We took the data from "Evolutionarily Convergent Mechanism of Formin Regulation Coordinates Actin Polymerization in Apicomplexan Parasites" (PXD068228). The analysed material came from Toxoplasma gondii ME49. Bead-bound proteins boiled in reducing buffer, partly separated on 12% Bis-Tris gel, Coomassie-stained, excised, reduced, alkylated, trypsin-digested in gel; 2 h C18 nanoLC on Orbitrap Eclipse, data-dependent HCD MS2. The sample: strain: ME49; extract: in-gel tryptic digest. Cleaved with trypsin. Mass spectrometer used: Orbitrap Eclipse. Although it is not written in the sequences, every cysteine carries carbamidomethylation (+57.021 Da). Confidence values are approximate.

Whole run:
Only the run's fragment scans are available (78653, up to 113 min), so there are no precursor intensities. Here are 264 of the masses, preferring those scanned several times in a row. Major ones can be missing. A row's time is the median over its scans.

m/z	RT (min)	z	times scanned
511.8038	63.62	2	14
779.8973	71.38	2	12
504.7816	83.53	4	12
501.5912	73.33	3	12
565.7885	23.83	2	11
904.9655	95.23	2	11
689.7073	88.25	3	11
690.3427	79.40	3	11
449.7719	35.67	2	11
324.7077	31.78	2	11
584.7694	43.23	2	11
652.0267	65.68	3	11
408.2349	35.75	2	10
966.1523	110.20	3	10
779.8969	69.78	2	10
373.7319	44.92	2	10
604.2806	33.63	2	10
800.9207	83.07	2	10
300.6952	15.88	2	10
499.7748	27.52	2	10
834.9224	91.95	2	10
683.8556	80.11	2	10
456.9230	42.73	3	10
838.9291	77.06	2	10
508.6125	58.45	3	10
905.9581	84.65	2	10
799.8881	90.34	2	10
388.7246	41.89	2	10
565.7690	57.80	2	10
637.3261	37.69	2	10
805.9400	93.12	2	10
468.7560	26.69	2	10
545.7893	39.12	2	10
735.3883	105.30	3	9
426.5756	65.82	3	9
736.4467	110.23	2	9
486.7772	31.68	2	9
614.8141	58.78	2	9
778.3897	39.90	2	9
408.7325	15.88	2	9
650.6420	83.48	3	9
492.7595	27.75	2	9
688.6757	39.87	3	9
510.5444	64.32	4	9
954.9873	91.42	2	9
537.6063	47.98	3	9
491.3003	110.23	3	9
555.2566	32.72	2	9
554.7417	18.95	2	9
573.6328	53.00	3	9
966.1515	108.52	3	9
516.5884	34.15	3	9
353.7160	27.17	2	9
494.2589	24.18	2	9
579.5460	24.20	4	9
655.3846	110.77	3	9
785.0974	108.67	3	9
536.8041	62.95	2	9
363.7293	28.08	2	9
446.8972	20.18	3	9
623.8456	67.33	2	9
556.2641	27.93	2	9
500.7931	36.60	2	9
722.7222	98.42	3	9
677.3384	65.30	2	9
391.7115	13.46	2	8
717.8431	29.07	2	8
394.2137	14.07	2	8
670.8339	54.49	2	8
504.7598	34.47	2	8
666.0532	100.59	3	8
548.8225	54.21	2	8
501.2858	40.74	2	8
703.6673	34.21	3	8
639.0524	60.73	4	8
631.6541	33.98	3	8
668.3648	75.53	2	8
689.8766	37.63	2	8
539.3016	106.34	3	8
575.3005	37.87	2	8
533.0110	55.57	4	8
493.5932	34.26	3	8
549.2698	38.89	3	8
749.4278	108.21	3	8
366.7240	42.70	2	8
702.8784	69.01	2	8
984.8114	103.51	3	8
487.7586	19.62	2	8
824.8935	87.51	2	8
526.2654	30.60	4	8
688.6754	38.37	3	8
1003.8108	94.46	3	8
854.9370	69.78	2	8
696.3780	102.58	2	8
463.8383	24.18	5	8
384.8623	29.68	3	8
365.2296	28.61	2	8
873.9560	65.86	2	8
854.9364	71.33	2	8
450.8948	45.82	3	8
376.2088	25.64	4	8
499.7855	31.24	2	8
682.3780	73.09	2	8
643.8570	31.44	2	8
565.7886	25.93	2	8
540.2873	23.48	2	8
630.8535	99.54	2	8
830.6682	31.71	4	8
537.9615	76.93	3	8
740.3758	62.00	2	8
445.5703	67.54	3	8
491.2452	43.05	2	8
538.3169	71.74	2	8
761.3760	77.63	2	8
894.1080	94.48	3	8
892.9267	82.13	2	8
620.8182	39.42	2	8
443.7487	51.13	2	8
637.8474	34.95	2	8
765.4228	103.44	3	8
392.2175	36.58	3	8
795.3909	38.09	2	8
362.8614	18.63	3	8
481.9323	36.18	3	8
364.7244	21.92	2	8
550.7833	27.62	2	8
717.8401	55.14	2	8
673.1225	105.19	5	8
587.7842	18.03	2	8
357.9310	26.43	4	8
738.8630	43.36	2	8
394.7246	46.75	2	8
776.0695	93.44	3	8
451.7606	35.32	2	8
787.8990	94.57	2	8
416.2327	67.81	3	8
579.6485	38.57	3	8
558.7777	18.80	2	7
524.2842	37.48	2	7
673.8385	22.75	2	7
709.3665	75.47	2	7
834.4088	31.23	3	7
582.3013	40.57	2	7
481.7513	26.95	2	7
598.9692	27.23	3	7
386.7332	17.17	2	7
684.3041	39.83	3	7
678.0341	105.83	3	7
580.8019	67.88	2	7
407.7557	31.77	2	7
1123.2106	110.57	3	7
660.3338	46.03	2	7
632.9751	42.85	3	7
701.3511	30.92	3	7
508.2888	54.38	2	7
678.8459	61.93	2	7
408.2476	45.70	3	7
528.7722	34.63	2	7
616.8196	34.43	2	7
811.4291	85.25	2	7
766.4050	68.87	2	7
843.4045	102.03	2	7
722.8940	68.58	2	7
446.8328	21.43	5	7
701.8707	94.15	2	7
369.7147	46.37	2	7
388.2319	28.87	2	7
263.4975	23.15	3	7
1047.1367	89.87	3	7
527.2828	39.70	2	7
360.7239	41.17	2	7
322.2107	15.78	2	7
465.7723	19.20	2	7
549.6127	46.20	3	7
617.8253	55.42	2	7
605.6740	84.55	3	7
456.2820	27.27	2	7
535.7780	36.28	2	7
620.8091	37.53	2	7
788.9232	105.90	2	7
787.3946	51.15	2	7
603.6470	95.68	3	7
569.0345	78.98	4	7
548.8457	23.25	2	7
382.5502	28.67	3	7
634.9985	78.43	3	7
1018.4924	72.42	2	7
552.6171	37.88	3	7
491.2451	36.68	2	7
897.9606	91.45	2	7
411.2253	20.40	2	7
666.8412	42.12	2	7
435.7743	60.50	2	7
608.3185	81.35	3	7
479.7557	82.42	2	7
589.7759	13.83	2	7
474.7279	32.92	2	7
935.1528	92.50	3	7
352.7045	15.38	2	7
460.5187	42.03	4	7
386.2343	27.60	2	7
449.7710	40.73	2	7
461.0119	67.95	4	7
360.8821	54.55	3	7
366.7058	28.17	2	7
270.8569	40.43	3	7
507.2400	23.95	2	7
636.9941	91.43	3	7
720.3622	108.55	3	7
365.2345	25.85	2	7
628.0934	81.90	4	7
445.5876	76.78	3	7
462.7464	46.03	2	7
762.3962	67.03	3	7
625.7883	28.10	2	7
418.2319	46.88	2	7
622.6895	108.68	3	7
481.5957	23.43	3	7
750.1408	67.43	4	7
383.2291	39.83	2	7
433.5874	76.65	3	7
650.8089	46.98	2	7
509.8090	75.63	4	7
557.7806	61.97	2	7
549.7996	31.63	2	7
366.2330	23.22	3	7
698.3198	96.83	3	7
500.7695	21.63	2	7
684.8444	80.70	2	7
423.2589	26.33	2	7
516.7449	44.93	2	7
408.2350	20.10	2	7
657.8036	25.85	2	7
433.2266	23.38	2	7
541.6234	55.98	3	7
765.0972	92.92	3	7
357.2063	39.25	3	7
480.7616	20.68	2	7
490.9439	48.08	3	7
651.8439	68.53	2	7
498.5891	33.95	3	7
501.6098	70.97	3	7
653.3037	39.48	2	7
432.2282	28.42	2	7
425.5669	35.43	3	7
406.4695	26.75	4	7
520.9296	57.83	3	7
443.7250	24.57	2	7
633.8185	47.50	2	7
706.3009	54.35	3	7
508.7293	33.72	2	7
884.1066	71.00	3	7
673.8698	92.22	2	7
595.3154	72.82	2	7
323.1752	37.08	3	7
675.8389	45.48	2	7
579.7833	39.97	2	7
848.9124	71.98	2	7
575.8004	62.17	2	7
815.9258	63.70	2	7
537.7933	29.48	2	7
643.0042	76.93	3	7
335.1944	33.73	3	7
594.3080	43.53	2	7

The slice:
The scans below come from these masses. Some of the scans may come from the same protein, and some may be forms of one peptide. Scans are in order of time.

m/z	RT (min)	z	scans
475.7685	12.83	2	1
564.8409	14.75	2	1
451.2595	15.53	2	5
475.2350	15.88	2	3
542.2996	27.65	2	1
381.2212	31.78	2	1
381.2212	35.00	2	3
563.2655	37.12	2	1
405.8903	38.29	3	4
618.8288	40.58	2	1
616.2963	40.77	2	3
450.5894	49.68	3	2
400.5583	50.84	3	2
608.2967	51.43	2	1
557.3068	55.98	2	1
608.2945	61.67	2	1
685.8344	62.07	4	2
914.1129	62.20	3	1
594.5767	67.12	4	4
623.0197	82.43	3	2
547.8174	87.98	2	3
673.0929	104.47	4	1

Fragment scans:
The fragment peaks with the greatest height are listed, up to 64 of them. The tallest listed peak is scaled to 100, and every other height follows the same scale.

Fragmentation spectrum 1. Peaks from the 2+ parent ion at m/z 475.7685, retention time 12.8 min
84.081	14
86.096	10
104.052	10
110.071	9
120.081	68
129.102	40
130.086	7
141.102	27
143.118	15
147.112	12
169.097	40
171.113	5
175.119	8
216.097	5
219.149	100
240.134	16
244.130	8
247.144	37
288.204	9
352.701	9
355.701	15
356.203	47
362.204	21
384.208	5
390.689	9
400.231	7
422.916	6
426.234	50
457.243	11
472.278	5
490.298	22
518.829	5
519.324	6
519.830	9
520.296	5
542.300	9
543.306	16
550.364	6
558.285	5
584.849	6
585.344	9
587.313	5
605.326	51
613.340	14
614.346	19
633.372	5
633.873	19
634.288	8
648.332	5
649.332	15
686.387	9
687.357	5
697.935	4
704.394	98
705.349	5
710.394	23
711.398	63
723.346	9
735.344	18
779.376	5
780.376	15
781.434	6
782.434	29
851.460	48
Explained peaks: 84.081 (imm(K-NH3)), 120.081 (imm(F)), 129.102 (y1-H2O), 130.086 (y1-NH3), 147.112 (y1), 216.097 (internal NT), 219.149 (a2), 244.130 (internal DK), 247.144 (b2), 352.701 (y6++), 362.204 (y3), 426.234 (y7++), 457.243 (internal VDKN), 490.298 (y4), 587.313 (y5-H2O), 605.326 (y5), 686.387 (y6-H2O), 704.394 (y6), 851.460 (y7)
Putative peptide: VFVDKNTK (confidence 0.99)
Protein: Succinate--CoA ligase [ADP-forming] subunit alpha, mitochondrial (SCSA, A0A125YS60)

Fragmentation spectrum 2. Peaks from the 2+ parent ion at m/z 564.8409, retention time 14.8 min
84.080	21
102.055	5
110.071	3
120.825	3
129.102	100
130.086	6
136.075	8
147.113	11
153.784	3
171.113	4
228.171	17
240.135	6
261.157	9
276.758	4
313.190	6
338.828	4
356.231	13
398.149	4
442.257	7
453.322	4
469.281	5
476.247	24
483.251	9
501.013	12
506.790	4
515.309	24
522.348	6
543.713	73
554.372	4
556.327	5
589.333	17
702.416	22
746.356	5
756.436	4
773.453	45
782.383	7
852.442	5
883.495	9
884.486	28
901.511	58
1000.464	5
Explained peaks: 84.080 (imm(K-NH3)), 129.102 (y1-H2O), 130.086 (y1-NH3), 147.113 (y1), 228.171 (b2), 261.157 (y2), 313.190 (internal QAL), 356.231 (b3), 442.257 (y8-H2O++), 476.247 (y4), 506.790 (y9-NH3++), 515.309 (y9++), 556.327 (precursor-NH3++), 589.333 (y5), 702.416 (y6), 773.453 (y7), 883.495 (y8-H2O), 884.486 (y8-NH3), 901.511 (y8)
Putative peptide: VKQALLSQNK (confidence 0.99)
Protein: Succinate--CoA ligase [ADP-forming] subunit alpha, mitochondrial (SCSA, A0A125YS60)

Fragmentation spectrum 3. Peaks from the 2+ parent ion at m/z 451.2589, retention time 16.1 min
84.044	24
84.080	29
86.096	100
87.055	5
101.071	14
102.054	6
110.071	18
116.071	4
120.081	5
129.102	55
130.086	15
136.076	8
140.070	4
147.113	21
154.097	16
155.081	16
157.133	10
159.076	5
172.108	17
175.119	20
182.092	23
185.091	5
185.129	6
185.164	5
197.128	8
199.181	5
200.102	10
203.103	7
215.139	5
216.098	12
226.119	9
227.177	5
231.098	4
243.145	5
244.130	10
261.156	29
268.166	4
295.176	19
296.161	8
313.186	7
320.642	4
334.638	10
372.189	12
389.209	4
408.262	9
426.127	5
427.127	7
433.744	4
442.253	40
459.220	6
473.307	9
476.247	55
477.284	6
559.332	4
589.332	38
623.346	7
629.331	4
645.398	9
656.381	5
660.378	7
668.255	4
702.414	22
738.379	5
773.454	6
Against scan 2, the neutral mass is about 227.16 Da lighter. The peaks in common include that scan's y1, y2, y4, y5, y6 and y7.
Explained peaks: 84.044 (imm(Q-NH3)), 84.080 (imm(K-NH3)), 86.096 (imm(L/I)), 87.055 (imm(N)), 101.071 (a1), 129.102 (y1-H2O), 130.086 (y1-NH3), 147.113 (y1), 157.133 (internal AL-CO), 172.108 (a2), 182.092 (b2-H2O), 185.129 (internal AL), 199.181 (internal LL-CO), 200.102 (b2), 216.098 (internal SQ), 227.177 (internal LL), 243.145 (y2-H2O), 244.130 (y2-NH3), 261.156 (y2), 295.176 (b3-H2O), 296.161 (b3-NH3), 313.186 (b3), 372.189 (y3-NH3), 389.209 (y3), 408.262 (b4-H2O), 442.253 (precursor-H2O++), 459.220 (y4-NH3), 476.247 (y4), 589.332 (y5), 623.346 (b6-H2O), 702.414 (y6), 738.379 (b7-NH3), 773.454 (y7)
Putative peptide: QALLSQNK (confidence 0.99)
Protein: Succinate--CoA ligase [ADP-forming] subunit alpha, mitochondrial (SCSA, A0A125YS60)

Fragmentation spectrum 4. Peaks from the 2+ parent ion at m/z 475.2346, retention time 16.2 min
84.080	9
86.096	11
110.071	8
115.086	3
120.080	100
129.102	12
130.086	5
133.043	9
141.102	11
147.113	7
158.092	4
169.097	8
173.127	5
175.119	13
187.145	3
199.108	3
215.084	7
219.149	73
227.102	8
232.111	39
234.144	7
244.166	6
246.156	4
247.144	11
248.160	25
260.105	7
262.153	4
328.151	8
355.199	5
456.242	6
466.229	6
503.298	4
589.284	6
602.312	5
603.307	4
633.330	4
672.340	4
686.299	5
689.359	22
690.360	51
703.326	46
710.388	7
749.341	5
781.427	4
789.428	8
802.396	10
Explained peaks: 84.080 (imm(K-NH3)), 120.080 (imm(F)), 129.102 (y1-H2O), 130.086 (y1-NH3), 147.113 (y1), 199.108 (internal PE-CO), 219.149 (a2), 227.102 (internal PE), 247.144 (b2), 248.160 (y2), 328.151 (internal PET), 456.242 (y4-H2O), 466.229 (precursor-H2O++), 589.284 (y5), 686.299 (y6-NH3), 703.326 (y6), 802.396 (y7)
Putative peptide: FVNDPETK (confidence 0.99)
Protein: Succinate--CoA ligase [ADP-forming] subunit alpha, mitochondrial (SCSA, A0A125YS60)

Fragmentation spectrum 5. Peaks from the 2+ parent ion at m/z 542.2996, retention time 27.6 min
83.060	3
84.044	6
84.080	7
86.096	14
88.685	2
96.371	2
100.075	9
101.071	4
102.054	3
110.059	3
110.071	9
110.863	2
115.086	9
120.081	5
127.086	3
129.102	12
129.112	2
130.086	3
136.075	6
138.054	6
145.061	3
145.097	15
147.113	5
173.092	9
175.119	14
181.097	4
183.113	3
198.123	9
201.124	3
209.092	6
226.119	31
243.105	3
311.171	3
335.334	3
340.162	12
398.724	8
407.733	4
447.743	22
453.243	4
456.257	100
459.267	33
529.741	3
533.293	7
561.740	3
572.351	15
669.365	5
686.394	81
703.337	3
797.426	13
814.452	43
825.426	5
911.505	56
Explained peaks: 84.044 (imm(Q-NH3)), 86.096 (imm(L/I)), 101.071 (imm(Q)), 129.112 (imm(R)), 145.097 (a2), 173.092 (b2), 175.119 (y1), 198.123 (internal PQ-CO), 226.119 (internal PQ), 340.162 (internal PQN), 407.733 (y7++), 447.743 (y8-NH3++), 453.243 (internal PQNI), 456.257 (y8++), 459.267 (y4), 533.293 (precursor-H2O++), 572.351 (y5), 669.365 (y6-NH3), 686.394 (y6), 797.426 (y7-NH3), 814.452 (y7), 911.505 (y8)
Putative peptide: ATPQNIGNLR (confidence 0.99)
Protein: Transmembrane protein (TGME49_291940, S8F3P7)

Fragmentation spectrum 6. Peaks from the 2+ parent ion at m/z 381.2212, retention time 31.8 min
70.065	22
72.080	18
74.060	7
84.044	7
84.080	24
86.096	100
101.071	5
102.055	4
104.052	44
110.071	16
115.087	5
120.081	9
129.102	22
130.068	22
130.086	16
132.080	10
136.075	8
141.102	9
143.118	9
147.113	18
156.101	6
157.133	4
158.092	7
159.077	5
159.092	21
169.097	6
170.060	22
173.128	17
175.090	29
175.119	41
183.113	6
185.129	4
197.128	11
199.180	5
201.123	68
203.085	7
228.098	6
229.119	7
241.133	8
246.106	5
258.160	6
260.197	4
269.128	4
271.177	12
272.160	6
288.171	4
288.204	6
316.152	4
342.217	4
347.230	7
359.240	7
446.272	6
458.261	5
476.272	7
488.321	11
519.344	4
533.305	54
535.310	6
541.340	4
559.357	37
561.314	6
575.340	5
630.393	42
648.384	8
Explained peaks: 86.096 (imm(L/I)), 104.052 (imm(M)), 158.092 (y1-NH3), 175.090 (a2), 175.119 (y1), 203.085 (b2), 271.177 (y2-NH3), 272.160 (internal ALS), 288.171 (a3), 288.204 (y2), 342.217 (y3-NH3), 359.240 (y3), 446.272 (y4), 541.340 (y5-H2O), 559.357 (y5), 630.393 (y6)
Putative peptide: MALSALR (confidence 0.80) / MAASILR (confidence 0.10)
The evidence is split between these peptides.

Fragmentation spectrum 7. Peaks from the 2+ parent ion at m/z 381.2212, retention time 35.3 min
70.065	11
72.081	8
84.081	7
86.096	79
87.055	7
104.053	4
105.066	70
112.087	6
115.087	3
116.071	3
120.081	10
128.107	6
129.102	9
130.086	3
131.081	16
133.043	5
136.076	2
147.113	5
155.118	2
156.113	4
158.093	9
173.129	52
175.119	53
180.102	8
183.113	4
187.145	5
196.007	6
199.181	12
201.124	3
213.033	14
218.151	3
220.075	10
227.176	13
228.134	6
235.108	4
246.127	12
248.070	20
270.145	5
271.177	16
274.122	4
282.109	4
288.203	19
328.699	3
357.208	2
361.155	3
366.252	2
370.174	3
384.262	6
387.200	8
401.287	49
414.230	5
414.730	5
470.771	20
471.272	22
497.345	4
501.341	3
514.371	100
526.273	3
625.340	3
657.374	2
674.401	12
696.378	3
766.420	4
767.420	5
Explained peaks: 86.096 (imm(L/I)), 104.053 (imm(M)), 112.087 (imm(R-NH3)), 158.093 (y1-NH3), 175.119 (y1), 246.127 (a3), 271.177 (y2-NH3), 274.122 (b3), 288.203 (y2), 361.155 (b4), 384.262 (y3-NH3), 401.287 (y3)
Putative peptide: MAASILR (confidence 0.80)
Protein: Succinate--CoA ligase [ADP-forming] subunit alpha, mitochondrial (SCSA, A0A125YS60), if the peptide is right

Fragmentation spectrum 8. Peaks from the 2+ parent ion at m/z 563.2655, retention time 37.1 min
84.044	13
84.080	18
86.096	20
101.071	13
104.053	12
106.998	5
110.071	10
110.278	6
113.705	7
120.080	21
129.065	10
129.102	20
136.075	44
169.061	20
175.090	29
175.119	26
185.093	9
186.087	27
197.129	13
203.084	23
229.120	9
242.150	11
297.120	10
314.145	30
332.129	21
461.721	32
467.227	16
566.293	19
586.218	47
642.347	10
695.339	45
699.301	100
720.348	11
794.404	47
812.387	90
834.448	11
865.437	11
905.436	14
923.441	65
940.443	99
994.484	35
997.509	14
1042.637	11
Explained peaks: 84.044 (imm(E-H2O)), 104.053 (imm(M)), 136.075 (imm(Y)), 175.090 (a2), 175.119 (y1), 203.084 (b2), 332.129 (b3), 467.227 (y3), 566.293 (y4), 695.339 (y5), 794.404 (y6), 905.436 (y7-H2O), 923.441 (y7), 994.484 (y8)
Putative peptide: MAEVEVYER (confidence 0.99)
Protein: LisH protein (TGME49_314900, A0A125YHD3)

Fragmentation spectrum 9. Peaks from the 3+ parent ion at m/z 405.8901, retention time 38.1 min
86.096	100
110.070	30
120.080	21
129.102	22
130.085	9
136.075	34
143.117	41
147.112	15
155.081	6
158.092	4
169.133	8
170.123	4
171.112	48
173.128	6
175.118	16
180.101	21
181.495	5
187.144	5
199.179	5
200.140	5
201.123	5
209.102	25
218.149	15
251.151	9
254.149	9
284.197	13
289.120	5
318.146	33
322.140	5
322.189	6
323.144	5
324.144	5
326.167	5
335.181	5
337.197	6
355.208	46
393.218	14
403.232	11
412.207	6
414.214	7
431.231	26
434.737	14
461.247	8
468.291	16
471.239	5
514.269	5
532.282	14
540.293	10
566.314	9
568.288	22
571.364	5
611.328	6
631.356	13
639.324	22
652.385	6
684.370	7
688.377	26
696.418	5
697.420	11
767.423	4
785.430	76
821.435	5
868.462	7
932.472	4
Explained peaks: 86.096 (imm(L/I)), 110.070 (imm(H)), 129.102 (y1-H2O), 130.085 (y1-NH3), 136.075 (imm(Y)), 143.117 (a2), 147.112 (y1), 155.081 (internal PG), 171.112 (b2), 200.140 (y2-H2O), 201.123 (y2-NH3), 209.102 (internal HA), 218.149 (y2), 251.151 (internal IH), 284.197 (b3), 318.146 (internal GIM(+15.99)), 322.189 (internal IHA), 337.197 (y3-H2O), 355.208 (y3), 393.218 (y7++), 414.214 (internal YIH), 431.231 (b4), 468.291 (y4), 568.288 (internal PGYIH), 631.356 (y5), 639.324 (internal PGYIHA), 684.370 (b7-CH4SO), 688.377 (y6), 785.430 (y7), 868.462 (y8-CH4SO), 932.472 (y8)
Putative peptide: IGIM(+15.99)PGYIHAK (confidence 0.99)
Protein: Succinate--CoA ligase [ADP-forming] subunit alpha, mitochondrial (SCSA, A0A125YS60)

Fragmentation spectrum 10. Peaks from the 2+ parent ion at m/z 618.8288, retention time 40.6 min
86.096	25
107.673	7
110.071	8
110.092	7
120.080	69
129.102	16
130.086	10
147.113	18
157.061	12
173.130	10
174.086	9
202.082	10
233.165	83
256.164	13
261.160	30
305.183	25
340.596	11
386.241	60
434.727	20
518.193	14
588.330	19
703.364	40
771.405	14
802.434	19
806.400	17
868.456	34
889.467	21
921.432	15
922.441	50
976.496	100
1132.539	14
Explained peaks: 86.096 (imm(L/I)), 120.080 (imm(F)), 129.102 (y1-H2O), 130.086 (y1-NH3), 147.113 (y1), 233.165 (a2), 261.160 (b2), 386.241 (y4), 703.364 (y7), 802.434 (y8), 889.467 (y9), 976.496 (y10)
Putative peptide: FLSSVDTTPAAK (confidence 0.99)
Protein: Transmembrane protein (TGME49_291940, S8F3P7)

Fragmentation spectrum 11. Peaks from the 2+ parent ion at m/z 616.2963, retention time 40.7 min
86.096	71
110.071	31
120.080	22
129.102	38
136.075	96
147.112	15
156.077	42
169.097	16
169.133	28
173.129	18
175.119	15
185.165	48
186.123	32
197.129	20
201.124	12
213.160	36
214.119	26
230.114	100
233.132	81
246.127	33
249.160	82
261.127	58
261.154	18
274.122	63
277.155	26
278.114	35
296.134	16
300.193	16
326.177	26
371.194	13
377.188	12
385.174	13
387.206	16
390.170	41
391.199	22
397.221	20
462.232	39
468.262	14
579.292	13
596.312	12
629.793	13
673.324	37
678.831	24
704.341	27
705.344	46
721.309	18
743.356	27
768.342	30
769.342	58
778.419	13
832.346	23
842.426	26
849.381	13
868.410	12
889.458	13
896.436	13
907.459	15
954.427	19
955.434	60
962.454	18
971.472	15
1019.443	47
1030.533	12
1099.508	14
Explained peaks: 86.096 (imm(L/I)), 110.071 (imm(H)), 156.077 (y1), 197.129 (b2-CH4SO), 233.132 (a2), 261.127 (b2), 326.177 (y3), 390.170 (b3), 397.221 (y4), 468.262 (y5), 579.292 (y6-NH3), 596.312 (y6), 743.356 (y7), 778.419 (y8-CH4SO), 842.426 (y8), 954.427 (y9-NH3), 971.472 (y9)
Putative peptide: M(+15.99)LEVM(+15.99)QAAGLH (confidence 0.99)
Protein: Succinate--CoA ligase [ADP-forming] subunit alpha, mitochondrial (SCSA, A0A125YS60)

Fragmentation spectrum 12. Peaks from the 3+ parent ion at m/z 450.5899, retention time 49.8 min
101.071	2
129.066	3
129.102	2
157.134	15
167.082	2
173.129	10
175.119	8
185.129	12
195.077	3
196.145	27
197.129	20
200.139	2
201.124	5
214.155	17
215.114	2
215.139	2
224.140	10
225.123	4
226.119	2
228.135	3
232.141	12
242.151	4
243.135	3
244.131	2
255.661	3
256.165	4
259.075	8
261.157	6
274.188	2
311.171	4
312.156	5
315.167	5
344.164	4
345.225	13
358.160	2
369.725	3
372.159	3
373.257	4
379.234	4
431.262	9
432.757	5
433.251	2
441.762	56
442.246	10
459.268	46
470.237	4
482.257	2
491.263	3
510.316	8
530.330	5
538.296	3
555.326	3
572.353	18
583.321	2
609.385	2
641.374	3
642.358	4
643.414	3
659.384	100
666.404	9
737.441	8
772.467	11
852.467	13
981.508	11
Explained peaks: 157.134 (a2), 175.119 (y1), 185.129 (b2), 255.661 (y4++), 256.165 (b3), 274.188 (y2), 373.257 (y3), 482.257 (y9-H2O++), 491.263 (y9++), 510.316 (y4), 583.321 (y11++), 609.385 (y5), 666.404 (y6), 737.441 (y7), 852.467 (y8), 981.508 (y9)
Putative peptide: IAALEDAGVHVVR (confidence 0.99)
Protein: Succinate--CoA ligase [ADP-forming] subunit alpha, mitochondrial (SCSA, A0A125YS60)
Probable second peptide in the scan: QLSLNLGR (2+), giving 232.141 (y2), 242.151 (b2), 345.225 (y3), 459.268 (y4), 572.353 (y5), 659.384 (y6), 772.467 (y7)

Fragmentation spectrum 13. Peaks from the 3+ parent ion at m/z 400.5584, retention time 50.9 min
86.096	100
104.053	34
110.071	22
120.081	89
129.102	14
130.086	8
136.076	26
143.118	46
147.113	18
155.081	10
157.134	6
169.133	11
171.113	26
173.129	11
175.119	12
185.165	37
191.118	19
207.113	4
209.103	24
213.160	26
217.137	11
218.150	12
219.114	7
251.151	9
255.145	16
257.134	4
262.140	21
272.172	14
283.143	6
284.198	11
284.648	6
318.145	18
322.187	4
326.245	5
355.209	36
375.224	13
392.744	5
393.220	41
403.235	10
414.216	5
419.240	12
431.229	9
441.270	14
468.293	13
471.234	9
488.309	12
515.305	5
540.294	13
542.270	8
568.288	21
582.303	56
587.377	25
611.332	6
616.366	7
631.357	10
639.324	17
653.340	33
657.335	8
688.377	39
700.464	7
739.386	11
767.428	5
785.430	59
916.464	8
Against scan 9, this peptide measures about 16.00 Da lighter. The peaks in common include scan 9's y1, y2, y3, y4, y5, y6, y7 and y7++. Shifted by that mass: scan 9's y8 to 916.464.
Explained peaks: 86.096 (imm(L/I)), 104.053 (imm(M)), 110.071 (imm(H)), 129.102 (y1-H2O), 130.086 (y1-NH3), 136.076 (imm(Y)), 143.118 (a2), 147.113 (y1), 155.081 (internal PG), 171.113 (b2), 209.103 (internal HA), 218.150 (y2), 251.151 (internal IH), 284.198 (b3), 318.145 (internal PGY), 322.187 (internal IHA), 355.209 (y3), 393.220 (y7++), 414.216 (internal YIH), 431.229 (internal PGYI), 468.293 (y4), 471.234 (internal GYIH), 568.288 (internal PGYIH), 631.357 (y5), 639.324 (internal PGYIHA), 688.377 (y6), 785.430 (y7), 916.464 (y8)
Putative peptide: IGIMPGYIHAK (confidence 0.99)
Protein: Succinate--CoA ligase [ADP-forming] subunit alpha, mitochondrial (SCSA, A0A125YS60)

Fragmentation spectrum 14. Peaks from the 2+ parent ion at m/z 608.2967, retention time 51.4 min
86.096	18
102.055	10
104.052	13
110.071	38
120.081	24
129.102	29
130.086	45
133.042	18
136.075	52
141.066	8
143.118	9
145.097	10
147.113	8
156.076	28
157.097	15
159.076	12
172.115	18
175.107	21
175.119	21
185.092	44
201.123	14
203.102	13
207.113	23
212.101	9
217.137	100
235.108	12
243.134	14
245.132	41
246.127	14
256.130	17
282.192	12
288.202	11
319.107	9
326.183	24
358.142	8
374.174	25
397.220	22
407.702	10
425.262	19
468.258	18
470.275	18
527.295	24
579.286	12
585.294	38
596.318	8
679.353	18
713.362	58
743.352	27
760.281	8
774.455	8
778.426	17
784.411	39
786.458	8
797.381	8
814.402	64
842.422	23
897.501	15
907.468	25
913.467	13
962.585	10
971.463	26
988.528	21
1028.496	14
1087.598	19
Against scan 11, this peptide measures about 16.00 Da lighter. Shared peaks include scan 11's y1, y3, y4, y5, y6, y7, y8 and y9. Moved by the same mass: scan 11's b2 to 245.132, b3 to 374.174.
Explained peaks: 86.096 (imm(L/I)), 102.055 (imm(E)), 104.052 (imm(M)), 110.071 (imm(H)), 156.076 (y1), 217.137 (a2), 245.132 (b2), 326.183 (y3), 374.174 (b3), 397.220 (y4), 468.258 (y5), 579.286 (y6-NH3), 596.318 (y6), 679.353 (y7-CH4SO), 743.352 (y7), 778.426 (y8-CH4SO), 842.422 (y8), 907.468 (y9-CH4SO), 971.463 (y9)
Putative peptide: MLEVM(+15.99)QAAGLH (confidence 0.99)
Protein: Succinate--CoA ligase [ADP-forming] subunit alpha, mitochondrial (SCSA, A0A125YS60)
Probable second peptide in the scan: TTAYFSSHYDASADVTQCHIR (4+), giving 175.119 (y1), 203.102 (b2), 288.202 (y2), 425.262 (y3), 585.294 (y4), 814.402 (y6), 913.467 (y7), 1028.496 (y8)

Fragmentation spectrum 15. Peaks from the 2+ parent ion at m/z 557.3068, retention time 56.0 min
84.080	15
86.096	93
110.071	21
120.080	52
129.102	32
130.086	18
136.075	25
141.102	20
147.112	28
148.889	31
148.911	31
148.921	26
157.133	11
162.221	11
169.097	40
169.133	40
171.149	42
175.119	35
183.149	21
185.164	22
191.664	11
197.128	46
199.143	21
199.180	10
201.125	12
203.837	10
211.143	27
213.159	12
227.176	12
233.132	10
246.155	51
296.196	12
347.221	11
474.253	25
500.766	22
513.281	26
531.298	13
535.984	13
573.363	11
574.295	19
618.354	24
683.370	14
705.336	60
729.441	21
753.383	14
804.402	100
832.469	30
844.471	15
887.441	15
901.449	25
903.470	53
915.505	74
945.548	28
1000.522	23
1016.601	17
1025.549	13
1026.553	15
Explained peaks: 86.096 (imm(L/I)), 175.119 (y1), 183.149 (a2), 211.143 (b2), 246.155 (y2), 296.196 (internal PVV), 500.766 (y9++), 574.295 (y5), 705.336 (y6), 804.402 (y7), 903.470 (y8), 1000.522 (y9)
Putative peptide: IPVVMNVDAR (confidence 0.99)
Protein: Acyl transferase domain-containing protein (TGME49_225990, S8EUJ1)

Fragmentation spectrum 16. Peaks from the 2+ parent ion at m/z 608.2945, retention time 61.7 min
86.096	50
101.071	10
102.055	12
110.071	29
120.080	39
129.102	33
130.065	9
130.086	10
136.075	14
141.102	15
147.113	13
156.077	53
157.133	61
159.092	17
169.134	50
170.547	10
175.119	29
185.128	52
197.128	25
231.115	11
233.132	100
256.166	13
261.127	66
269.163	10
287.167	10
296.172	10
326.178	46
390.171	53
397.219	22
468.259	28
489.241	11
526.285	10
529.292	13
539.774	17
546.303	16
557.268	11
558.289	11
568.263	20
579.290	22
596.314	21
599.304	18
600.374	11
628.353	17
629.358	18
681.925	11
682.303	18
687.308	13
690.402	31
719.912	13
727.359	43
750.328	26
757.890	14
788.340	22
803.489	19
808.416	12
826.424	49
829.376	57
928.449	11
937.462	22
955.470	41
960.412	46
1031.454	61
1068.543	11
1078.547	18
Same precursor as scan 14, but 10 min later. A modification may sit on another residue here, which would move the fragments between the two sites. Recurring here: scan 14's y1, y3, y4, y5 and y6.
Explained peaks: 86.096 (imm(L/I)), 101.071 (imm(Q)), 102.055 (imm(E)), 110.071 (imm(H)), 156.077 (y1), 197.128 (b2-CH4SO), 231.115 (internal VM), 233.132 (a2), 261.127 (b2), 269.163 (y2), 326.178 (y3), 390.171 (b3), 397.219 (y4), 468.259 (y5), 489.241 (b4), 579.290 (y6-NH3), 596.314 (y6), 727.359 (y7), 826.424 (y8), 937.462 (y9-H2O), 955.470 (y9), 1068.543 (y10)
Putative peptide: M(+15.99)LEVMQAAGLH (confidence 0.99)
Protein: Succinate--CoA ligase [ADP-forming] subunit alpha, mitochondrial (SCSA, A0A125YS60)

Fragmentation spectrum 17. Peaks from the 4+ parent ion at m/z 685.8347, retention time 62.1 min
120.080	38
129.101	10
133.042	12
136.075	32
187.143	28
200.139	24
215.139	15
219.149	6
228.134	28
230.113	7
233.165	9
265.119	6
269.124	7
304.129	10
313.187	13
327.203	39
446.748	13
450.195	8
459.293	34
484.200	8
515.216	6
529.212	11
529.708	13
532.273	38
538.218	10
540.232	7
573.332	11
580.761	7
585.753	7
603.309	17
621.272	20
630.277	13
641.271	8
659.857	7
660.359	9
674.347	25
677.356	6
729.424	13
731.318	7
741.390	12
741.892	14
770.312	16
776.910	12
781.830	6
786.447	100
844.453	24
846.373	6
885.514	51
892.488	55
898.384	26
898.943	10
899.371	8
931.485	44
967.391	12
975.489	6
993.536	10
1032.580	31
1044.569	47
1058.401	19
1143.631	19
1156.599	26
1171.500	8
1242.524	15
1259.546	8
Explained peaks: 120.080 (imm(F)), 129.101 (y1-H2O), 133.042 (imm(C(cam))), 136.075 (imm(Y)), 230.113 (internal TQ), 313.187 (internal PSK), 450.195 (internal YGTQ), 459.293 (y4), 529.212 (b9-H2O++), 529.708 (b9-NH3++), 538.218 (b9++), 573.332 (y5), 585.753 (b10-H2O++), 621.272 (b11-H2O++), 630.277 (b11++), 641.271 (b6-NH3), 659.857 (y13++), 660.359 (y13++ iso1), 729.424 (y7), 731.318 (b13-H2O++), 741.390 (y14++), 741.892 (y14++ iso1), 770.312 (b7-NH3), 776.910 (y15++), 781.830 (b14-H2O++), 786.447 (y8), 885.514 (y9), 1032.580 (y10), 1058.401 (b9-NH3), 1242.524 (b11-NH3), 1259.546 (b11)
Putative peptide: QGSFHTEQCLAYGTQFVGGVNPSKK (confidence 0.90)
Protein: Succinate--CoA ligase [ADP-forming] subunit alpha, mitochondrial (SCSA, A0A125YS60)
Probable second peptide in the scan: NLVLSGIAAPSSGGK (2+), giving 228.134 (b2), 327.203 (b3), 532.273 (y6), 603.309 (y7), 674.347 (y8), 844.453 (y10), 931.485 (y11), 1044.569 (y12), 1143.631 (y13)

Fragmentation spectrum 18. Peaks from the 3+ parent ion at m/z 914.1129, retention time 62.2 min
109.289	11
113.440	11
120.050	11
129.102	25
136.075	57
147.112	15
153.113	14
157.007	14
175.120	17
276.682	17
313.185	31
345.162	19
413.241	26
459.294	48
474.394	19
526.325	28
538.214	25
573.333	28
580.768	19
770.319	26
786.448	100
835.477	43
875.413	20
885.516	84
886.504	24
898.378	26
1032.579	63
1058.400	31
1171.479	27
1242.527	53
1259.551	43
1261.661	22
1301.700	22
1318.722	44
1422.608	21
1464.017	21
The same neutral mass as scan 17, in a different charge state and at about the same time. Shared peaks include scan 17's b9++, b11, y4, y5, y8, y9 and y10.
Explained peaks: 129.102 (y1-H2O), 136.075 (imm(Y)), 147.112 (y1), 313.185 (internal PSK), 459.294 (y4), 538.214 (b9++), 573.333 (y5), 770.319 (b7-NH3), 786.448 (y8), 885.516 (y9), 898.378 (b8-NH3), 1032.579 (y10), 1058.400 (b9-NH3), 1171.479 (b10-NH3), 1242.527 (b11-NH3), 1259.551 (b11), 1301.700 (y13-NH3), 1318.722 (y13), 1422.608 (b12)
Putative peptide: QGSFHTEQCLAYGTQFVGGVNPSKK (confidence 0.90)
Protein: Succinate--CoA ligase [ADP-forming] subunit alpha, mitochondrial (SCSA, A0A125YS60)

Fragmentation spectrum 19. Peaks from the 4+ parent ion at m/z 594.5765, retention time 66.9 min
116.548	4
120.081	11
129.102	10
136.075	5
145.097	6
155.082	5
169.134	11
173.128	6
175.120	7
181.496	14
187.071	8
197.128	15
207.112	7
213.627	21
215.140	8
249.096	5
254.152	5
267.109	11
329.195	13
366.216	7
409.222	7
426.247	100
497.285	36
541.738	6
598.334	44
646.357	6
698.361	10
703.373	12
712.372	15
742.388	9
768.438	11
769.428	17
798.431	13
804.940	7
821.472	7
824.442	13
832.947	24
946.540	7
Explained peaks: 120.081 (imm(F)), 155.082 (internal PG), 169.134 (internal PV-CO), 175.120 (y1), 197.128 (internal PV), 213.627 (y4++), 215.140 (internal LT), 249.096 (b2-H2O), 267.109 (b2), 329.195 (y3), 409.222 (y4-NH3), 426.247 (y4), 497.285 (y5), 598.334 (y6), 703.373 (b12-H2O++), 712.372 (b12++), 768.438 (y8), 821.472 (y9-H2O), 832.947 (b15++)
Putative peptide: EHNKEQKPVVSFIAGLTAPPGR (confidence 0.90)
Protein: Succinate--CoA ligase [ADP-forming] subunit alpha, mitochondrial (SCSA, A0A125YS60)

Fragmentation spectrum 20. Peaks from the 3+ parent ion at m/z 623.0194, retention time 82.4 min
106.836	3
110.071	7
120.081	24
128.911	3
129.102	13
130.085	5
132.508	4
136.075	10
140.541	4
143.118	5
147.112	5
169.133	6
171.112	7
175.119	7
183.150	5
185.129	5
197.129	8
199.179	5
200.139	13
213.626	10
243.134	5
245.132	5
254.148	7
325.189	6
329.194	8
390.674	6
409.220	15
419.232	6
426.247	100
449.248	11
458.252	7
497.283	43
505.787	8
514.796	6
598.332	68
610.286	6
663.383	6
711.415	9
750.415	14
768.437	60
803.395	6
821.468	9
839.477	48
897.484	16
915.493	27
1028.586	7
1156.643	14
Compared with scan 19, this peptide measures about 508.24 Da lighter. The peaks in common include scan 19's y1, y3, y4, y4++, y5 and y6. Shifted by that mass, divided by the ion's charge: that scan's b12++ to 458.252 (b8++ here).
Explained peaks: 120.081 (imm(F)), 143.118 (internal GL-CO), 169.133 (internal PV-CO), 171.112 (internal GL), 175.119 (y1), 185.129 (internal IA), 197.129 (internal PV), 213.626 (y4++), 329.194 (y3), 409.220 (y4-NH3), 419.232 (internal SFIA), 426.247 (y4), 449.248 (b8-H2O++), 458.252 (b8++), 497.283 (y5), 505.787 (b9-H2O++), 514.796 (b9++), 598.332 (y6), 663.383 (b6-H2O), 711.415 (y7), 750.415 (b7-H2O), 768.437 (b7), 821.468 (y9-H2O), 839.477 (y9), 897.484 (b8-H2O), 915.493 (b8), 1028.586 (b9), 1156.643 (b11)
Putative peptide: EQKPVVSFIAGLTAPPGR (confidence 0.99)
Protein: Succinate--CoA ligase [ADP-forming] subunit alpha, mitochondrial (SCSA, A0A125YS60)

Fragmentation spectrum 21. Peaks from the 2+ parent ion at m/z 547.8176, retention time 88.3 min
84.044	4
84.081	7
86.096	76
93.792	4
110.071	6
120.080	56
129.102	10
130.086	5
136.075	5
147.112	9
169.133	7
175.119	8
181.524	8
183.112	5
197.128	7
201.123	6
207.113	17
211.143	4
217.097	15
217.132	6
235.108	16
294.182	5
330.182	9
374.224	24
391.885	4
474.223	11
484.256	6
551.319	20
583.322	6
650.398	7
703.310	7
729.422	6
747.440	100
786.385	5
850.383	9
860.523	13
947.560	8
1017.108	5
Explained peaks: 84.081 (imm(K-NH3)), 86.096 (imm(L/I)), 120.080 (imm(F)), 129.102 (y1-H2O), 130.086 (y1-NH3), 147.112 (y1), 169.133 (internal PV-CO), 183.112 (internal SL-H2O), 197.128 (internal PV), 201.123 (internal SL), 207.113 (a2), 211.143 (internal LP), 217.097 (b2-H2O), 235.108 (b2), 330.182 (b3-H2O), 374.224 (y7++), 551.319 (y5), 747.440 (y7), 860.523 (y8), 947.560 (y9)
Putative peptide: FSLPVFGTVK (confidence 0.99)
Protein: Succinate--CoA ligase [ADP-forming] subunit alpha, mitochondrial (SCSA, A0A125YS60)

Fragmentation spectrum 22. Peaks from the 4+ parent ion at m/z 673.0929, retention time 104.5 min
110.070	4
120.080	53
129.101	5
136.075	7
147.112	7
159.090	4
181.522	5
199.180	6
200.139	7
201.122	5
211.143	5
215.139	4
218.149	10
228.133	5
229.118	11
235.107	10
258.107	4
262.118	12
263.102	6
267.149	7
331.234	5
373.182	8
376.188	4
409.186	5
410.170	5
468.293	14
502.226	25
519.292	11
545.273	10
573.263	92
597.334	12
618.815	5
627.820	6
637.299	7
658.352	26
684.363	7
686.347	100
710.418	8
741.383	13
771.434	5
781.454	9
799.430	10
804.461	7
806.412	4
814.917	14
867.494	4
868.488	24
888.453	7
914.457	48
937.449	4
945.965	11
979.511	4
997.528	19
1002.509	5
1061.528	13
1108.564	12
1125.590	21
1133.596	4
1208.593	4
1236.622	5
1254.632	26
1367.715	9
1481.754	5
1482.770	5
Explained peaks: 110.070 (imm(H)), 120.080 (imm(F)), 129.101 (y1-H2O), 147.112 (y1), 200.139 (y2-H2O), 201.122 (y2-NH3), 218.149 (y2), 228.133 (internal NL), 229.118 (internal LD), 235.107 (internal DF-CO), 258.107 (internal EQ), 262.118 (internal FN), 263.102 (internal DF), 331.234 (y3), 373.182 (b3), 376.188 (internal LDF), 409.186 (internal FFN), 410.170 (internal DFF), 468.293 (y4), 502.226 (b4), 573.263 (b5), 597.334 (y5), 618.815 (y11-H2O++), 627.820 (y11++), 658.352 (a6), 684.363 (y12++), 686.347 (b6), 710.418 (y6), 741.383 (y13++), 771.434 (a7), 781.454 (y7), 799.430 (b7), 806.412 (y14-NH3++), 814.917 (y14++), 868.488 (y8), 888.453 (y15++), 914.457 (b8), 937.449 (y16-NH3++), 945.965 (y16++), 979.511 (y9-H2O), 997.528 (y9), 1002.509 (y17++), 1061.528 (b9), 1108.564 (y10-NH3), 1125.590 (y10), 1208.593 (b10), 1254.632 (y11), 1367.715 (y12), 1481.754 (y13), 1482.770 (y13 iso1)
Putative peptide: RTDEAILDFFNLEQESALEHIAK (confidence 0.99)
Protein: LisH protein (TGME49_314900, A0A125YHD3)

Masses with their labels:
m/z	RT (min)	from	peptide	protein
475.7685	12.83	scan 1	VFVDKNTK	SCSA
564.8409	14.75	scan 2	VKQALLSQNK	SCSA
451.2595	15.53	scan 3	QALLSQNK	SCSA
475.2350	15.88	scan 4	FVNDPETK	SCSA
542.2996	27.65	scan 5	ATPQNIGNLR	Transmembrane protein (S8F3P7)
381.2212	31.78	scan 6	MALSALR (uncertain)	-
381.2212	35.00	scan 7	MAASILR (uncertain)	SCSA, if the peptide is right
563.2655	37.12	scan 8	MAEVEVYER	LisH protein (A0A125YHD3)
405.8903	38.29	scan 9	IGIM(+15.99)PGYIHAK	SCSA
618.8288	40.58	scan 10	FLSSVDTTPAAK	Transmembrane protein (S8F3P7)
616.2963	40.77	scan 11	M(+15.99)LEVM(+15.99)QAAGLH	SCSA
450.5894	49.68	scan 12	IAALEDAGVHVVR	SCSA
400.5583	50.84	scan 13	IGIMPGYIHAK	SCSA
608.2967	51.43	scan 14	MLEVM(+15.99)QAAGLH	SCSA
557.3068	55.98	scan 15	IPVVMNVDAR	Acyl transferase domain-containing protein (S8EUJ1)
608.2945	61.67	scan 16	M(+15.99)LEVMQAAGLH	SCSA
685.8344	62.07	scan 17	QGSFHTEQCLAYGTQFVGGVNPSKK	SCSA
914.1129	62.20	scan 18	QGSFHTEQCLAYGTQFVGGVNPSKK	SCSA
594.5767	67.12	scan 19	EHNKEQKPVVSFIAGLTAPPGR	SCSA
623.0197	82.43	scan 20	EQKPVVSFIAGLTAPPGR	SCSA
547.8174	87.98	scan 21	FSLPVFGTVK	SCSA
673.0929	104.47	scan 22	RTDEAILDFFNLEQESALEHIAK	LisH protein (A0A125YHD3)

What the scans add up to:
- Scans 1, 2, 3, 4, 9, 11, 12, 13, 14, 16, 17, 18, 19, 20 and 21: 11 peptides of Succinate--CoA ligase [ADP-forming] subunit alpha, mitochondrial (SCSA, A0A125YS60). These scans cover residues 33-40, 50-74, 85-94, 144-153, 172-182, 232-239, 261-282, 302-314 and 323-333 of its 333 residues. Scan 7 may belong here too.
- Scans 5 and 10: 2 peptides of Transmembrane protein (TGME49_291940, S8F3P7). These scans cover residues 19-40 of its 907 residues.
- Scans 8 and 22: 2 peptides of LisH protein (TGME49_314900, A0A125YHD3). These scans cover residues 82-90 and 239-261 of its 468 residues.